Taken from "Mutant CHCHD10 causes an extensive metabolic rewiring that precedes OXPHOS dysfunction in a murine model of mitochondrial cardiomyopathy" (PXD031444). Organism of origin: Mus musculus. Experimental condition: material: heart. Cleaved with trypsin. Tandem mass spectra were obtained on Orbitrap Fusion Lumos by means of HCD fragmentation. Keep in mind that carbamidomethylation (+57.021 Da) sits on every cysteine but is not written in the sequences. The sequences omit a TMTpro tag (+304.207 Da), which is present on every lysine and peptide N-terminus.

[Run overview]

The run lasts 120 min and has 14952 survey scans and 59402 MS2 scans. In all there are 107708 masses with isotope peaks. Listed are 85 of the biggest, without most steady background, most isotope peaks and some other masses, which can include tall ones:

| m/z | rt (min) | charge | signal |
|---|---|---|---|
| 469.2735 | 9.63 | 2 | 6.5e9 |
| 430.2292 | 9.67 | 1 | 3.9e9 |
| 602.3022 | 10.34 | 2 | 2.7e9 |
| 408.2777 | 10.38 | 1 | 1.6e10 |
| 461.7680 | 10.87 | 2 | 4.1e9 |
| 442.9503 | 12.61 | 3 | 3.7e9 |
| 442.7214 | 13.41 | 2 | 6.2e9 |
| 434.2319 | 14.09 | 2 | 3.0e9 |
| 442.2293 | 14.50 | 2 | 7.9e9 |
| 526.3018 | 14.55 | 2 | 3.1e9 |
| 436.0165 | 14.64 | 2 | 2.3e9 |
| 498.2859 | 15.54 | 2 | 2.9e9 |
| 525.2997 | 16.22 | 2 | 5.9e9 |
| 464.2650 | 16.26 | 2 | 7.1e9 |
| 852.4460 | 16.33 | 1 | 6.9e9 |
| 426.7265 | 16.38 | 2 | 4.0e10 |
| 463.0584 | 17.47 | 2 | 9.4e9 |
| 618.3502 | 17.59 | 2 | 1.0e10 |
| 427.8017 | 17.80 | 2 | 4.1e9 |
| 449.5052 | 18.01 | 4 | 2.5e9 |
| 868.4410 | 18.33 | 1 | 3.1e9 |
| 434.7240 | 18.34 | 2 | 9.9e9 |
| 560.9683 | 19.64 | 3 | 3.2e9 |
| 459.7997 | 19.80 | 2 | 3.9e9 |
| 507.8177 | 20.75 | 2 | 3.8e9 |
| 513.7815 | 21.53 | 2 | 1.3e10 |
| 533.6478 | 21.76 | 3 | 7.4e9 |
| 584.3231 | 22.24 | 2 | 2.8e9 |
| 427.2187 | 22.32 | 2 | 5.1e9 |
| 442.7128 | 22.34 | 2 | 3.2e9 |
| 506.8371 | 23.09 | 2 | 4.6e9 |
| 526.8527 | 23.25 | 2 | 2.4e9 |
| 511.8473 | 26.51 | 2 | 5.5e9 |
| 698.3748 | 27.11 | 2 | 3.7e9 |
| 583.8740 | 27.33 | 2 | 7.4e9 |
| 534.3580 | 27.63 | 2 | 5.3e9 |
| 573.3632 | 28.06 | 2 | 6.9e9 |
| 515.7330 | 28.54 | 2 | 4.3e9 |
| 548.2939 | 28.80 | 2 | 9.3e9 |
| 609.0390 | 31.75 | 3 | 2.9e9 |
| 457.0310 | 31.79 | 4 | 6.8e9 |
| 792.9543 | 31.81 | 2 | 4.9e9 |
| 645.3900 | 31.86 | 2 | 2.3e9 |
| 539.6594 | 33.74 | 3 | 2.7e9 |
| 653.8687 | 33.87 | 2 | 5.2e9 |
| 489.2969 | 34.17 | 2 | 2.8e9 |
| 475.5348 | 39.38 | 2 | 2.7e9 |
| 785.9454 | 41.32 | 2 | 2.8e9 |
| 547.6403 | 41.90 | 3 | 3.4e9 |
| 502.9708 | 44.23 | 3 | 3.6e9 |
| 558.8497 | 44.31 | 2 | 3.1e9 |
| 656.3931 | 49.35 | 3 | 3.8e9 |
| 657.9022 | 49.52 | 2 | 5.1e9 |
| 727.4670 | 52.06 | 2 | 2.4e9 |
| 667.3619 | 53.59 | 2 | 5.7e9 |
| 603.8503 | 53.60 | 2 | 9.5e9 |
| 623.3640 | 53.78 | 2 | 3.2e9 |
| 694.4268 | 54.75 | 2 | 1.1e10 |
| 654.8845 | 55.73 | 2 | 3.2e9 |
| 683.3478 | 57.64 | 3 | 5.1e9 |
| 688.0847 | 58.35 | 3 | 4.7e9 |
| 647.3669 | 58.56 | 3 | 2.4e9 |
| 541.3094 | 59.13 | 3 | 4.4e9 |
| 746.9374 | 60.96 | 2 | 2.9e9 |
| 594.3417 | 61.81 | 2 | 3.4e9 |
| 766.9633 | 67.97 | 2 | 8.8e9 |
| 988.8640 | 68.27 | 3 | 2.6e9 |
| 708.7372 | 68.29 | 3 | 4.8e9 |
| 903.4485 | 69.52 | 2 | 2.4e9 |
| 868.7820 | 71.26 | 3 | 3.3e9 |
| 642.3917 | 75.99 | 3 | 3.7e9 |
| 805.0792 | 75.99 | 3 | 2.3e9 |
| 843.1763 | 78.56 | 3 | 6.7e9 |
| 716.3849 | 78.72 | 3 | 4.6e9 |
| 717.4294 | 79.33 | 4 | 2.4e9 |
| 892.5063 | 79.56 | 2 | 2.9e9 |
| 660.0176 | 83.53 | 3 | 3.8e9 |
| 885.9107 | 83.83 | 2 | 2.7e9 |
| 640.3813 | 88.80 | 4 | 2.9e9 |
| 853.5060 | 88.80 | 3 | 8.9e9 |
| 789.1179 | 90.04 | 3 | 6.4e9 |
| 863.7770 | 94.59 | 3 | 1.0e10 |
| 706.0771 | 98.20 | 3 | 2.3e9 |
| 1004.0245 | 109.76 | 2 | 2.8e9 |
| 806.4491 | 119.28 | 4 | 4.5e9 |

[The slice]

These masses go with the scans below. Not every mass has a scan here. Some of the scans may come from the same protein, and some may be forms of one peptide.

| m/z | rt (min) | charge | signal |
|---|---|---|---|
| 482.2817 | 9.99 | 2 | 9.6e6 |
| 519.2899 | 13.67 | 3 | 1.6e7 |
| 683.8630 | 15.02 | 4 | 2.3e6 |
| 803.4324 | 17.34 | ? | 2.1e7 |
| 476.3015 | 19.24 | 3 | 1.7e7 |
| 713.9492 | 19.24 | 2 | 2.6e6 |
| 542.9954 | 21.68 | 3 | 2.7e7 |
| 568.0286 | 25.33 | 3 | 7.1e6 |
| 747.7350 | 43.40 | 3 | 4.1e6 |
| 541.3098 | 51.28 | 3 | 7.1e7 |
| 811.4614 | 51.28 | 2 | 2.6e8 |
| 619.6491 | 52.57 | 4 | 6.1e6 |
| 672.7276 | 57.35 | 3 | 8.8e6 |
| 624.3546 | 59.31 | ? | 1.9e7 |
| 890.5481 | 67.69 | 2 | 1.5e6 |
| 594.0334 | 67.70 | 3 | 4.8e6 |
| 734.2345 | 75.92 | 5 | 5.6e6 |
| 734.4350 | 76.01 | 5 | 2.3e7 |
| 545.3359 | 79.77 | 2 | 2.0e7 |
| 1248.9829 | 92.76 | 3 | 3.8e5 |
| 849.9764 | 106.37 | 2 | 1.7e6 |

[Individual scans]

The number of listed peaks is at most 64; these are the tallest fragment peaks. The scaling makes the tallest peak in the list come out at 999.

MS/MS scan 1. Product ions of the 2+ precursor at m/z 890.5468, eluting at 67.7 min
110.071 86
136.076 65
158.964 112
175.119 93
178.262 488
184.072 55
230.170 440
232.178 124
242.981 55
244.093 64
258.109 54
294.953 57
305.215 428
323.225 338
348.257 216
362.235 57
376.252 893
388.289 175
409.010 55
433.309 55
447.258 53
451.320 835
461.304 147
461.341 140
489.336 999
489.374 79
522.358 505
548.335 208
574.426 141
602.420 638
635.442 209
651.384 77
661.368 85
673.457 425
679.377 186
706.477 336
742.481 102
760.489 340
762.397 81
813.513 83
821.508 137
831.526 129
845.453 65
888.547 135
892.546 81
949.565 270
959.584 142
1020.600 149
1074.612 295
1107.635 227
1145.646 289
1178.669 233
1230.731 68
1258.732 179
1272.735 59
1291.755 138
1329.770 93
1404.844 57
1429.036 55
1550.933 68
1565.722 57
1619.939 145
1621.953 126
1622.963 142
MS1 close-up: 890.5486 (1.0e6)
Ion assignments: y1 +K (451.320) | y2 +A (522.358) | y3 +L (635.442) | y4 +A (706.477) | y5 +D (821.508) | y6 +A (892.546) | y7 +G (949.565) | y8 +A (1020.600) | y9 +S (1107.635) | y10 +A (1178.669) | y11 +I (1291.755) | y12 +L (1404.844) | b1 +A (376.252) | b2 +L (489.336) | b3 +I (602.420) | b4 +A (673.457) | b5 +S (760.489) | b6 +A (831.526) | b7 +G (888.547) | b8 +A (959.584) | b9 +D (1074.612) | b10 +A (1145.646) | b11 +L (1258.732) | b12 +A (1329.770) | y1-H2O (433.309) | b5-H2O (742.481) | b6-H2O (813.513) | a1 (348.257) | a2 (461.341) | a3 (574.426) | a11 (1230.731) | internal GAD (244.093) | internal ADA (258.109) | tag ion (305.215)
Assignment: ALIASAGADALAK
Chance of being right: 99%
Source protein: Striatin-4 (Strn4, P58404)

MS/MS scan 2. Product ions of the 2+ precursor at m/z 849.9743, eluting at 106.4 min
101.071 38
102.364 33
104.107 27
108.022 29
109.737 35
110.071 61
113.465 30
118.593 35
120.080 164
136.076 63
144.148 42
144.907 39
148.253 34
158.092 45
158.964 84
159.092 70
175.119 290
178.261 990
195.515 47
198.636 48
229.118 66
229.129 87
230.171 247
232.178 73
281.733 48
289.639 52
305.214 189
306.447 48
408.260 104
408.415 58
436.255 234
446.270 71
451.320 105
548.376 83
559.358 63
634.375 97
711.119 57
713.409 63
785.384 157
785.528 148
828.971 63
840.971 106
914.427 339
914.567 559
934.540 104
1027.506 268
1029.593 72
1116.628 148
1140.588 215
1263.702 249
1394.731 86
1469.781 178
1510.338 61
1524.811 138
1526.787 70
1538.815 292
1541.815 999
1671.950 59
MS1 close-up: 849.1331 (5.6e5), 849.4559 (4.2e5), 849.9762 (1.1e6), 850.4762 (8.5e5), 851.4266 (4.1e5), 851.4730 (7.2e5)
Ion assignments: y1 +R (175.119) | y4 +SLA (446.270) | y5 +L (559.358) | y7 +IL (785.528) | y8 +E (914.567) | y9 +D (1029.593) | y10 +S (1116.628) | y11 +F (1263.702) | b1 +M (436.255) | b4 +FSD (785.384) | b5 +E (914.427) | b6 +I (1027.506) | b7 +L (1140.588) | b11 (1524.811) | y1-NH3 (158.092) | y2-NH3 (229.129) | a1 (408.260) | precursor-H2O(2+) (840.971) | imm. F (120.080) | tag ion (305.214)
Assignment: MFSDEILLSLAR
Chance of being right: 99%
Source protein: Protein O-glucosyltransferase 3 (Poglut3, G5E897)

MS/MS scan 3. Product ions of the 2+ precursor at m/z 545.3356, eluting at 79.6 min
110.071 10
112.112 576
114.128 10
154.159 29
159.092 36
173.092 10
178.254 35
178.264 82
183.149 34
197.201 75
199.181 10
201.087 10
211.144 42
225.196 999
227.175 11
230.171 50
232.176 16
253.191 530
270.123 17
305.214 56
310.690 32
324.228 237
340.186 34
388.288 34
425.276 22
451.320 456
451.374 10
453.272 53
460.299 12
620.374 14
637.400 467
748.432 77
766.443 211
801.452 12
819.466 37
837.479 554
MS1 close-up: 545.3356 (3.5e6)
Ion assignments: no assignments
Assignment: unidentified

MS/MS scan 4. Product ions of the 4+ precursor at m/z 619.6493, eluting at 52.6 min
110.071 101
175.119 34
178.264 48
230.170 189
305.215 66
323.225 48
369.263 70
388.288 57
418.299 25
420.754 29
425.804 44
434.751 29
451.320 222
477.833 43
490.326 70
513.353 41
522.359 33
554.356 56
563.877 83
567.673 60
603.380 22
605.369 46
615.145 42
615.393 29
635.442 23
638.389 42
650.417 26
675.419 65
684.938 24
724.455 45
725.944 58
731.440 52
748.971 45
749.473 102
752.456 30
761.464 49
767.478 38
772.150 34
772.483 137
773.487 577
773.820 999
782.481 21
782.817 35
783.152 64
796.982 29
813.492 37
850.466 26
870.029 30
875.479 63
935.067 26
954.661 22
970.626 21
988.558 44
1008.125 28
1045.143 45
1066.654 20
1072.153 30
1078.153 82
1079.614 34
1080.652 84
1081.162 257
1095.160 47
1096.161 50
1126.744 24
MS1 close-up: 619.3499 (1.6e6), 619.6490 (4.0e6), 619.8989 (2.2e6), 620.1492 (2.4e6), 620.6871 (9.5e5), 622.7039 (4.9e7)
Ion assignments: y1 +K (451.320) | y3 +AK (954.661) | y3(2+) (477.833) | y4(2+) +A (513.353) | y5 +T (1126.744) | y5(2+) (563.877) | y7(2+) +EL (684.938) | y8(2+) +Q (748.971) | y9(2+) +E (813.492) | y10(2+) +I (870.029) | b1(2+) +K (369.263) | b2(2+) +I (425.804) | b3(2+) +E (490.326) | b4(2+) +Q (554.356) | b6(2+) +EL (675.419) | b7(2+) +T (725.944) | b8(2+) +A (761.464) | b9(2+) +A (796.982) | b8-H2O(2+) (752.456) | precursor-H2O(4+) (615.145) | precursor-NH3(4+) (615.393) | tag ion (305.215)
Assignment: KIEQELTAAKK
Chance of being right: 99%
Source protein: Charged multivesicular body protein 4b (Chmp4b, Q9D8B3)

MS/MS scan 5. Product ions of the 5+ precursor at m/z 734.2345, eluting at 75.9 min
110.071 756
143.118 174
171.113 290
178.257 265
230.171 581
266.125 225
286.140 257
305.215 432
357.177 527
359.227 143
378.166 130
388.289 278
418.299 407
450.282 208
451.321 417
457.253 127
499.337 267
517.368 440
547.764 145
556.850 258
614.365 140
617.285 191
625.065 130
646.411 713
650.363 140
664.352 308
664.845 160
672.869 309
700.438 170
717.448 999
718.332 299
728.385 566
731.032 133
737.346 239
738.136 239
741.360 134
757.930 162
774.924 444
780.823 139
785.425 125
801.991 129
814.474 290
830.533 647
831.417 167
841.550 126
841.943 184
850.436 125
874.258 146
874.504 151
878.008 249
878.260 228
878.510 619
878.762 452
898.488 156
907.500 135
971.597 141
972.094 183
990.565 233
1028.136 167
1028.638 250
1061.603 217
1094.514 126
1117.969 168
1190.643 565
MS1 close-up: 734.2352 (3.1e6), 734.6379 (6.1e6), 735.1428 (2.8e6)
Ion assignments: y1 +K (451.321) | y3(2+) +NK (499.337) | y4(2+) +D (556.850) | y5(2+) +D (614.365) | y10(3+) (700.438) | y11(3+) +I (738.136) | y12(3+) +Q (780.823) | b1 +L (418.299) | b2 +V (517.368) | b3 +E (646.411) | b4 +A (717.448) | b5 +L (830.533) | b6 +C (990.565) | b7 +A (1061.603) | b8 +E (1190.643) | b9(2+) +H (664.352) | b10(2+) +Q (728.385) | b12(2+) +IN (841.943) | b13(2+) +L (898.488) | internal HQ (266.125) | imm. H (110.071) | tag ion (305.215)
Assignment: LVEALCAEHQINLIKVDDNKK
Chance of being right: 99%
Source protein: Small ribosomal subunit protein eS12 (Rps12, P63323)

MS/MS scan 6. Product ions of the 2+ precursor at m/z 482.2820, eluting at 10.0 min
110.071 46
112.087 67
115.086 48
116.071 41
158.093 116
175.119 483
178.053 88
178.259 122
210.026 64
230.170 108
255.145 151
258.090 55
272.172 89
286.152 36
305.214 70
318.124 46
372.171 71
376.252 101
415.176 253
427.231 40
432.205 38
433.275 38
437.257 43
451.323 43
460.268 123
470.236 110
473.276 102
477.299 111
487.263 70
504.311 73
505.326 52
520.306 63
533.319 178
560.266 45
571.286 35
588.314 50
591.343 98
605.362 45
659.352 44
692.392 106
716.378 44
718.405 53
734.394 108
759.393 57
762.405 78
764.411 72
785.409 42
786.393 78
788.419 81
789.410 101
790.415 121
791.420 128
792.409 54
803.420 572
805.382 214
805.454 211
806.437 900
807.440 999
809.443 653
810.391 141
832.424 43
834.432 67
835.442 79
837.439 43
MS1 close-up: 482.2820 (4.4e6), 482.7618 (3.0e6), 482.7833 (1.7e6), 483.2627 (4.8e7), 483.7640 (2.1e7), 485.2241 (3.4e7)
Ion assignments: y1 +R (175.119) | y5 (487.263) | y6 +T (588.314) | b1 +A (376.252) | b2 +T (477.299) | b5 +PSG (718.405) | y1-NH3 (158.093) | y3-NH3 (286.152) | y5-NH3 (470.236) | y6-NH3 (571.286) | precursor-H2O(2+) (473.276) | imm. R-NH3 (112.087) | tag ion (305.214)
Assignment: ATPSGAR
Chance of being right: 40%
Runners-up: other 60%
Source protein: BLOC-1-related complex subunit 6 (Borcs6, Q9D6W8), if the peptide is right

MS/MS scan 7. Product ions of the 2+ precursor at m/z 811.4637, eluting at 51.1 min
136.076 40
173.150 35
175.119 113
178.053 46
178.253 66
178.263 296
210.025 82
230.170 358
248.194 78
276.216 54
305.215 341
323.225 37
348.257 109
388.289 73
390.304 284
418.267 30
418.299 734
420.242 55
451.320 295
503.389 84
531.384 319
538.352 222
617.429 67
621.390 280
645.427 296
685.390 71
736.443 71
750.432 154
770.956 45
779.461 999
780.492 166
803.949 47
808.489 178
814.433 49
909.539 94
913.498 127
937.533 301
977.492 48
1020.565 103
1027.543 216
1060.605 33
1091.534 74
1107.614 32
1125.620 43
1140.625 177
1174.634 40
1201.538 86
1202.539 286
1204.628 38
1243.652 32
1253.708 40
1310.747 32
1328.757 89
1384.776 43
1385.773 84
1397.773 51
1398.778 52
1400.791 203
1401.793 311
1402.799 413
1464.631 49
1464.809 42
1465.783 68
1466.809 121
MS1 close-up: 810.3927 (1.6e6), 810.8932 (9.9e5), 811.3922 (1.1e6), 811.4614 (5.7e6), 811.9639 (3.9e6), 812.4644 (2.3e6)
Ion assignments: y1 +K (451.320) | y2 +S (538.352) | y3 +M(+15.99) (685.390) | y4 +E (814.433) | y5 +Y (977.492) | y6 +N (1091.534) | y7 +I (1204.628) | b1 +L (418.299) | b2 +I (531.384) | b3 +N (645.427) | b4 +Y (808.489) | b5 +E (937.533) | y3-CH4SO (621.390) | y4-CH4SO (750.432) | y5-CH4SO (913.498) | y6-CH4SO (1027.543) | y7-CH4SO (1140.625) | b6-CH4SO (1020.565) | a1 (390.304) | a2 (503.389) | a3 (617.429) | a4 (780.492) | a5 (909.539) | precursor-CH4SO(2+) (779.461) | imm. Y (136.076) | tag ion (305.215)
Assignment: LINYEM(+15.99)SK
Chance of being right: 99%
Source protein: Mitochondrial pyruvate carrier 1 (Mpc1, P63030)

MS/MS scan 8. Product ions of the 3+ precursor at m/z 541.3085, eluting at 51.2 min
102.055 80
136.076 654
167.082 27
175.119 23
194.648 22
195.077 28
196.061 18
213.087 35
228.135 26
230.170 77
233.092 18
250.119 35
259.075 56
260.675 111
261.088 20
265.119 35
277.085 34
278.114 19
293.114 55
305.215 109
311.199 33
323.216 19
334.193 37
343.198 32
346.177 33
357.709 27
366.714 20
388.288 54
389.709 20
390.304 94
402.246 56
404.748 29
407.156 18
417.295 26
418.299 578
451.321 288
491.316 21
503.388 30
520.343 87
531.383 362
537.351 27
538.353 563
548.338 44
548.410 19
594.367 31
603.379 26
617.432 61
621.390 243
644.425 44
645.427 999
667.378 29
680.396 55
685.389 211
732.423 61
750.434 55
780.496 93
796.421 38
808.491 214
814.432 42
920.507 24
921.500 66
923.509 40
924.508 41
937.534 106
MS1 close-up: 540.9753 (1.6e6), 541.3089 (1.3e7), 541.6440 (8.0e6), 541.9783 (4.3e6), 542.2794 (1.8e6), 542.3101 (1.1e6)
Same neutral mass as scan 7, in a different charge state and at about the same time. The peaks in common include scan 7's b2, b3, b4, b5, y1, y2, y3 and y4.
Ion assignments: y1 +K (451.321) | y2 +S (538.353) | y3 +M(+15.99) (685.389) | y3(2+) (343.198) | y4 +E (814.432) | b1 +L (418.299) | b2 +I (531.383) | b3 +N (645.427) | b4 +Y (808.491) | b5 +E (937.534) | y2-H2O (520.343) | y2-H2O(2+) (260.675) | y3-CH4SO (621.390) | y3-H2O (667.378) | y3-CH4SO(2+) (311.199) | y3-H2O(2+) (334.193) | y4-CH4SO (750.434) | y4-H2O (796.421) | b5-NH3 (920.507) | a1 (390.304) | a2 (503.388) | a3 (617.432) | a4 (780.496) | internal IN (228.135) | internal NY-CO (250.119) | internal EM(+15.99)-H2O (259.075) | internal YE-CO (265.119) | internal EM(+15.99) (277.085) | internal NY (278.114) | internal YE (293.114) | internal NYE (407.156) | imm. E (102.055) | imm. Y (136.076) | tag ion (305.215)
Assignment: LINYEM(+15.99)SK
Chance of being right: 99%
Source protein: Mitochondrial pyruvate carrier 1 (Mpc1, P63030)

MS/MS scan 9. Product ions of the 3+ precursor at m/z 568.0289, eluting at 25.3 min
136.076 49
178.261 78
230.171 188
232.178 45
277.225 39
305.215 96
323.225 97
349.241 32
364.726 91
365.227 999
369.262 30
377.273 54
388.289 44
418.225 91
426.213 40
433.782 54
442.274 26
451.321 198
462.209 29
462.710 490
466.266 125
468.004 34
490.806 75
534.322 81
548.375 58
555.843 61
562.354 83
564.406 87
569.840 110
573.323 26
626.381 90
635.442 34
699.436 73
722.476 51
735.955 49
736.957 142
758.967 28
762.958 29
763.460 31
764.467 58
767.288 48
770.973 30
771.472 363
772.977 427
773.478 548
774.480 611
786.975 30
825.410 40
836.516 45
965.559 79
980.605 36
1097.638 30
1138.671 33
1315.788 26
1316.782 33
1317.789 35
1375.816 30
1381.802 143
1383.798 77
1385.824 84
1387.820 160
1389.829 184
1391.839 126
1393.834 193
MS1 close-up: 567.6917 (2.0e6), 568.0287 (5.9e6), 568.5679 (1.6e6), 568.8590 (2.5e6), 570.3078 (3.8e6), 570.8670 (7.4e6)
Ion assignments: y1 +K (451.321) | y2 +L (564.406) | y3 +A (635.442) | y4 +S (722.476) | y5 +N (836.516) | y6 +E (965.559) | b1(2+) +K (369.262) | b2(2+) +E (433.782) | b3 +N (980.605) | b3(2+) (490.806) | b4(2+) +S (534.322) | b5 +A (1138.671) | b5(2+) (569.840) | b6(2+) +L (626.381) | precursor-NH3(3+) (562.354) | tag ion (305.215)
Assignment: KENSALK
Chance of being right: 90%
Source protein: COX assembly mitochondrial protein homolog (Cmc1, Q9CPZ8)

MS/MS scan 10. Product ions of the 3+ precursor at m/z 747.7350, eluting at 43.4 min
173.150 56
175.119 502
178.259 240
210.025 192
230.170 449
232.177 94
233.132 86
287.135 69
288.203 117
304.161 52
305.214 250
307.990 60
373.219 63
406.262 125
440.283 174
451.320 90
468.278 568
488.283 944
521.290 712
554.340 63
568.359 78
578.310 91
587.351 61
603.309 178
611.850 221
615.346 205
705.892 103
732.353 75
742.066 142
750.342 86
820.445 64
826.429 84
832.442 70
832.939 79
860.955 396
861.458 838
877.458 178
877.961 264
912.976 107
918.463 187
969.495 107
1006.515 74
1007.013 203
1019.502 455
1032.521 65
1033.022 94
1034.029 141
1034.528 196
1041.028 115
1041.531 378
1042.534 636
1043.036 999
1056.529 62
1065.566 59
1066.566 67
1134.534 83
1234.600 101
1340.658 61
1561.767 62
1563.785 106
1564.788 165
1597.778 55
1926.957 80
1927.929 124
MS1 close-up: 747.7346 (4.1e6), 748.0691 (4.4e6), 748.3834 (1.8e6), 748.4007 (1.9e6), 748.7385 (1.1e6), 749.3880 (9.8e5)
Ion assignments: y1 +R (175.119) | y2 +E (304.161) | y4 +AL (488.283) | y5 +D (603.309) | y6 +E (732.353) | y9 +TSV (1019.502) | y10 +D (1134.534) | y12(2+) +PK (832.442) | y13(2+) +G (860.955) | b1 +T (406.262) | b2 +D (521.290) | b3 +G (578.310) | b5(2+) +PK (554.340) | b6(2+) +D (611.850) | b8(2+) +TS (705.892) | b11(2+) +VED (877.458) | b12(2+) +A (912.976) | y2-NH3 (287.135) | tag ion (305.214) | y12(2+) iso1 (832.939) | b11(2+) iso1 (877.961)
Assignment: TDGPKDTSVEDALER
Chance of being right: 99%
Source protein: Large ribosomal subunit protein uL24m (Mrpl24, Q9CQ06)

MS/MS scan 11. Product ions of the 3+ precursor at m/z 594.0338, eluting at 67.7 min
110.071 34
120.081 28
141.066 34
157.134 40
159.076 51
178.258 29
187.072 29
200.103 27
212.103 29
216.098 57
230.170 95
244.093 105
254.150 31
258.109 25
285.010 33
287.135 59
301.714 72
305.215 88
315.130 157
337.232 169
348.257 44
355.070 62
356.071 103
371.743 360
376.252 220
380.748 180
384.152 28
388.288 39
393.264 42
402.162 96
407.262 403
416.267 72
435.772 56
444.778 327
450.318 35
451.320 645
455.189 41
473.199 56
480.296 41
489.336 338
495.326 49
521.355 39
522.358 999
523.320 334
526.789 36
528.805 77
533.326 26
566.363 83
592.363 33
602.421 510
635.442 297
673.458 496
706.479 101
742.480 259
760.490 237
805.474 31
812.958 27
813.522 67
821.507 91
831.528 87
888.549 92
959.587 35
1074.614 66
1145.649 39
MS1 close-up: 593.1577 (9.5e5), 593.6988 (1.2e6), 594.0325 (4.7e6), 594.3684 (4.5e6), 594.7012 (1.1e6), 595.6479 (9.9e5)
The same neutral mass as scan 1, at another charge and at about the same time. Shared peaks include that scan's b8, b9, b10, y1, y2, y3, y4 and y5.
Ion assignments: y1 +K (451.320) | y2 +A (522.358) | y3 +L (635.442) | y4 +A (706.479) | y5 +D (821.507) | b1 +A (376.252) | b2 +L (489.336) | b3 +I (602.421) | b4 +A (673.458) | b5 +S (760.490) | b6 +A (831.528) | b7 +G (888.549) | b8 +A (959.587) | b9 +D (1074.614) | b10 +A (1145.649) | b5-H2O (742.480) | b6-H2O (813.522) | a1 (348.257) | internal AS-H2O (141.066) | internal AS (159.076) | internal AD (187.072) | internal AGA (200.103) | internal SAG (216.098) | internal GAD (244.093) | internal ADA (258.109) | internal ASAG (287.135) | internal AGAD (315.130) | tag ion (305.215)
Assignment: ALIASAGADALAK
Chance of being right: 99%
Source protein: Striatin-4 (Strn4, P58404)

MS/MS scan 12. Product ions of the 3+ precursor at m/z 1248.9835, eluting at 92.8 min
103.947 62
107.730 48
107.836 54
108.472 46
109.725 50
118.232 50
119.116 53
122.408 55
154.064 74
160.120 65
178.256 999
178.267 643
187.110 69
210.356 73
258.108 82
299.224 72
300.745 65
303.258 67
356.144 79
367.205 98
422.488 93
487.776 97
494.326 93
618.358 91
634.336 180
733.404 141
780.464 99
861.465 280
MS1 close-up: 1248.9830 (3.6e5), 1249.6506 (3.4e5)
Ion assignments: b3 +DVD (634.336) | b4 +V (733.404) | b5 +Q (861.465)
Assignment: DVDVQIDQEAYLPEEIAGGVEIYNGDRK with an M+1 precursor
Chance of being right: 55%
Runners-up: other 45%
Source protein: V-type proton ATPase subunit E 1 (Atp6v1e1, P50518), if the peptide is right

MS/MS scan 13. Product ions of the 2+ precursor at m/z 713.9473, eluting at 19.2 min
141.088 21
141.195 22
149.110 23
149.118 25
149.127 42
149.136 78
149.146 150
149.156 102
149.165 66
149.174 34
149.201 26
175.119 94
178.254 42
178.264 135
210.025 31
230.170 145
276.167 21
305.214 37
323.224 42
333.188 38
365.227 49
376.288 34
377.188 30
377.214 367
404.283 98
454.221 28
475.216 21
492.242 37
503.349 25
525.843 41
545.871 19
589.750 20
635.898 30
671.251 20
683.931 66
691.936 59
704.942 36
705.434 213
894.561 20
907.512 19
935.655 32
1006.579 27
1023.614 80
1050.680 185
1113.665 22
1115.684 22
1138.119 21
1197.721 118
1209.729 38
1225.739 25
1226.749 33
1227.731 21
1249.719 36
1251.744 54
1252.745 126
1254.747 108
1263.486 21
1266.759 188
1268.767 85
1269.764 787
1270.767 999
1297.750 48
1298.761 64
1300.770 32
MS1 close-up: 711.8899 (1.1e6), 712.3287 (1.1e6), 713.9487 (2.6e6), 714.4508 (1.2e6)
Ion assignments: y1 +R (175.119) | y2 +T (276.167) | y3 +T (377.214) | y4 +D (492.242) | y6 +VK (1023.614) | b1 +V (404.283) | b2 +V (503.349) | b3 +K (935.655) | b4 +D (1050.680) | b4(2+) (525.843) | y4-NH3 (475.216) | y5-NH3 (907.512) | y6-NH3 (1006.579) | a1 (376.288) | precursor-H2O(2+) (704.942) | precursor-NH3(2+) (705.434) | tag ion (305.214)
Assignment: VVKDTTR
Chance of being right: 99%
Source protein: V-type proton ATPase subunit E 1 (Atp6v1e1, P50518)

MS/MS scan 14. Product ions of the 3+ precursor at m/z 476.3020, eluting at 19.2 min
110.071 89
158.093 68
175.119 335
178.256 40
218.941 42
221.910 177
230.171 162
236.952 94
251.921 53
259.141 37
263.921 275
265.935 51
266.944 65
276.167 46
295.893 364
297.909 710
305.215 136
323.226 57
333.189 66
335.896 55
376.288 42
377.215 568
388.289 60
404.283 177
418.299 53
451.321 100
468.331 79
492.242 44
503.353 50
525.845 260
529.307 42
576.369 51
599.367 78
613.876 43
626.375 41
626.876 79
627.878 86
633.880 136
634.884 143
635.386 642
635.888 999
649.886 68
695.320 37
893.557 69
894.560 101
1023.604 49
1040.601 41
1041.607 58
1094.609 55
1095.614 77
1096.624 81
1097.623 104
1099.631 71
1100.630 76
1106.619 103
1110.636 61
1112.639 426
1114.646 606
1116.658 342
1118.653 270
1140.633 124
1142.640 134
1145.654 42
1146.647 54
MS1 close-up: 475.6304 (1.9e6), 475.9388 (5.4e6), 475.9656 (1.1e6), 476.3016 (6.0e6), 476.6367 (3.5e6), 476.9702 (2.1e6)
Same neutral mass as scan 13, at another charge and at about the same time. Shared peaks include scan 13's b1, b2, b4(2+), y1, y2, y3, y4 and y6.
Ion assignments: y1 +R (175.119) | y2 +T (276.167) | y3 +T (377.215) | y4 +D (492.242) | y6 +VK (1023.604) | b1 +V (404.283) | b2 +V (503.353) | b3(2+) +K (468.331) | b4(2+) +D (525.845) | b5(2+) +T (576.369) | y1-NH3 (158.093) | y2-NH3 (259.141) | a1 (376.288) | tag ion (305.215)
Assignment: VVKDTTR
Chance of being right: 99%
Source protein: V-type proton ATPase subunit E 1 (Atp6v1e1, P50518)

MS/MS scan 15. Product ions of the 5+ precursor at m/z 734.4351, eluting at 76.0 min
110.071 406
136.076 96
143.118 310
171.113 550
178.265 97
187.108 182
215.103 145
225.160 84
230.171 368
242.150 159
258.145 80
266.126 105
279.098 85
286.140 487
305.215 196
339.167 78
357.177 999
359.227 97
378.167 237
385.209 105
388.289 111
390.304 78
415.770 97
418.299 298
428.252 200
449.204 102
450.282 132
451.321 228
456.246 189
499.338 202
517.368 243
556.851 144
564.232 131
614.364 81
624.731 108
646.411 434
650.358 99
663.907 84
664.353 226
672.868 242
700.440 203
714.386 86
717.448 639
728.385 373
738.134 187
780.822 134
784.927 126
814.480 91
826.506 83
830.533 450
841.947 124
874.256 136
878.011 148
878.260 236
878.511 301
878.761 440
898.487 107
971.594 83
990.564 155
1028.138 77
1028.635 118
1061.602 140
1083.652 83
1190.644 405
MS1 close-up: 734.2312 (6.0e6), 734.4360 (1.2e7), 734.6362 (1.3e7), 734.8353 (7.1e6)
Ion assignments: y1 +K (451.321) | y3(2+) +NK (499.338) | y4(2+) +D (556.851) | y5(2+) +D (614.364) | y8(3+) +IKV (624.731) | y10(3+) +NL (700.440) | y11(3+) +I (738.134) | y12(3+) +Q (780.822) | y13(3+) +H (826.506) | b1 +L (418.299) | b2 +V (517.368) | b3 +E (646.411) | b4 +A (717.448) | b5 +L (830.533) | b6 +C (990.564) | b7 +A (1061.602) | b8 +E (1190.644) | b9(2+) +H (664.353) | b10(2+) +Q (728.385) | b11(2+) +I (784.927) | b12(2+) +N (841.947) | b13(2+) +L (898.487) | a1 (390.304) | internal VD-CO (187.108) | internal VD (215.103) | internal QI (242.150) | internal HQ (266.126) | imm. H (110.071) | tag ion (305.215)
Assignment: LVEALCAEHQINLIKVDDNKK with an M+1 precursor
Chance of being right: 99%
Source protein: Small ribosomal subunit protein eS12 (Rps12, P63323)

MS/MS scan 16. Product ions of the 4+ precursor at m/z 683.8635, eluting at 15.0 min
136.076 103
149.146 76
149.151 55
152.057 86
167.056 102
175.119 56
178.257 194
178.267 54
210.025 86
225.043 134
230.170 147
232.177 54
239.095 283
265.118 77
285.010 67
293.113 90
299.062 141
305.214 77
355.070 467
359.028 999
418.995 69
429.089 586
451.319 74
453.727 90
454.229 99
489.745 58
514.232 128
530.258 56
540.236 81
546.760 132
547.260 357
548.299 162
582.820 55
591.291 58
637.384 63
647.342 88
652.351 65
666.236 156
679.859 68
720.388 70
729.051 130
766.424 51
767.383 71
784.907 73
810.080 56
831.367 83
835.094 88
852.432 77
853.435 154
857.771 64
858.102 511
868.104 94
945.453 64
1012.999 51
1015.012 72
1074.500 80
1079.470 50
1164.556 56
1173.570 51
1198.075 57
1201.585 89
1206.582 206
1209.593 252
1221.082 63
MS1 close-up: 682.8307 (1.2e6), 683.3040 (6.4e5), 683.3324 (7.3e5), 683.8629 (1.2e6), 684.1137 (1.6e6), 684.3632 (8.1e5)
Ion assignments: y1 +K (451.319) | y3 +GE (637.384) | y4 +E (766.424) | y8(2+) (582.820) | y9(2+) +E (647.342) | y15(3+) (729.051) | y16(3+) +D (767.383) | b3 +GAD (548.299) | b9(2+) (720.388) | b10(2+) +E (784.907) | tag ion (305.214)
Assignment: GADSGGEKEEGANREGEK
Chance of being right: 90%
Source protein: Protein PBDC1 (Pbdc1, Q9D0B6)

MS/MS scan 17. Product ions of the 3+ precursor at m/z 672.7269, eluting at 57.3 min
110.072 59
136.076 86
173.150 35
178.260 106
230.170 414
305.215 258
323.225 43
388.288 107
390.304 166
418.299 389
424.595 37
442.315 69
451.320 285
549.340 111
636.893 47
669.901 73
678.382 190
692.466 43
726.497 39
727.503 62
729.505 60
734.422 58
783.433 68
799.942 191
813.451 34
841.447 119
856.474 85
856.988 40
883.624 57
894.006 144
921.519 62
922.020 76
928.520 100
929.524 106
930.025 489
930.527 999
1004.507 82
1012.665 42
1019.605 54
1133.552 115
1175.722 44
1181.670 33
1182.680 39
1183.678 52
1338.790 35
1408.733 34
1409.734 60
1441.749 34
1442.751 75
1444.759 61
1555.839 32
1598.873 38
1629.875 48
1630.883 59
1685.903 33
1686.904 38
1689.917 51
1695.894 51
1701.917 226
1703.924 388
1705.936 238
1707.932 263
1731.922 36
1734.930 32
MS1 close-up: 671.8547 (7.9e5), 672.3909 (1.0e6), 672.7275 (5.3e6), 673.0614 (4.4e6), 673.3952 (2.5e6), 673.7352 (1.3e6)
Ion assignments: y1 +K (451.320) | y2 +K (883.624) | y2(2+) (442.315) | y3 +E (1012.665) | y4 +Y (1175.722) | y5 +Y (1338.790) | y5(2+) (669.901) | y6(2+) +E (734.422) | y7 +M (1598.873) | y7(2+) (799.942) | b1 +I (418.299) | b2 +M (549.340) | b3 +E (678.382) | b4 +Y (841.447) | b5 +Y (1004.507) | b6 +E (1133.552) | b7(2+) +K (783.433) | a1 (390.304) | a4 (813.451) | imm. Y (136.076) | tag ion (305.215)
Assignment: IMEYYEKK
Chance of being right: 99%
Source protein: V-type proton ATPase subunit E 1 (Atp6v1e1, P50518)

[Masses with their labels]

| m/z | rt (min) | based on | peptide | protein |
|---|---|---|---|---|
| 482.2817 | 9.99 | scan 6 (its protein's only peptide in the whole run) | ATPSGAR (only a guess) | Borcs6, if the peptide is right (rests on one peptide) |
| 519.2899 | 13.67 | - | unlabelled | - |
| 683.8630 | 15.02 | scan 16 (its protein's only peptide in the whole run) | GADSGGEKEEGANREGEK | Pbdc1 (rests on one peptide) |
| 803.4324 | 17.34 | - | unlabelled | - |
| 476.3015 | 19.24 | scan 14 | VVKDTTR | Atp6v1e1 |
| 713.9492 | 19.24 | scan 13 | VVKDTTR | Atp6v1e1 |
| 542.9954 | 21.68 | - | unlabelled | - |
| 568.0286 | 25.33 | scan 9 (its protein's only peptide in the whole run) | KENSALK | Cmc1 (rests on one peptide) |
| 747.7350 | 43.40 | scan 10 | TDGPKDTSVEDALER | Mrpl24 |
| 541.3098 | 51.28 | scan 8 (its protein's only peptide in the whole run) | LINYEM(+15.99)SK | Mpc1 (rests on one peptide) |
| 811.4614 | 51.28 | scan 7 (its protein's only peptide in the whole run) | LINYEM(+15.99)SK | Mpc1 (rests on one peptide) |
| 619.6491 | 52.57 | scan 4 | KIEQELTAAKK | Chmp4b |
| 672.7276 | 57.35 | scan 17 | IMEYYEKK | Atp6v1e1 |
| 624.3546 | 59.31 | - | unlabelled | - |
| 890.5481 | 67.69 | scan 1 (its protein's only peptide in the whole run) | ALIASAGADALAK | Strn4 (rests on one peptide) |
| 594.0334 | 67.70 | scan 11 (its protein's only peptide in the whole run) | ALIASAGADALAK | Strn4 (rests on one peptide) |
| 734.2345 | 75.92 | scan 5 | LVEALCAEHQINLIKVDDNKK | Rps12 |
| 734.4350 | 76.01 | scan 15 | LVEALCAEHQINLIKVDDNKK with an M+1 precursor | Rps12 |
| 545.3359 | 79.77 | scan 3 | unlabelled | - |
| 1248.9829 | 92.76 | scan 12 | DVDVQIDQEAYLPEEIAGGVEIYNGDRK with an M+1 precursor (uncertain) | Atp6v1e1, if the peptide is right |
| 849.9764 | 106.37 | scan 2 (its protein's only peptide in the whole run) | MFSDEILLSLAR | Poglut3 (rests on one peptide) |

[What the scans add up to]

- Scans 13, 14 and 17: 2 peptides of V-type proton ATPase subunit E 1 (Atp6v1e1, P50518). These scans cover residues 53-60 and 105-111 of its 226 residues. Scan 12 may belong here too.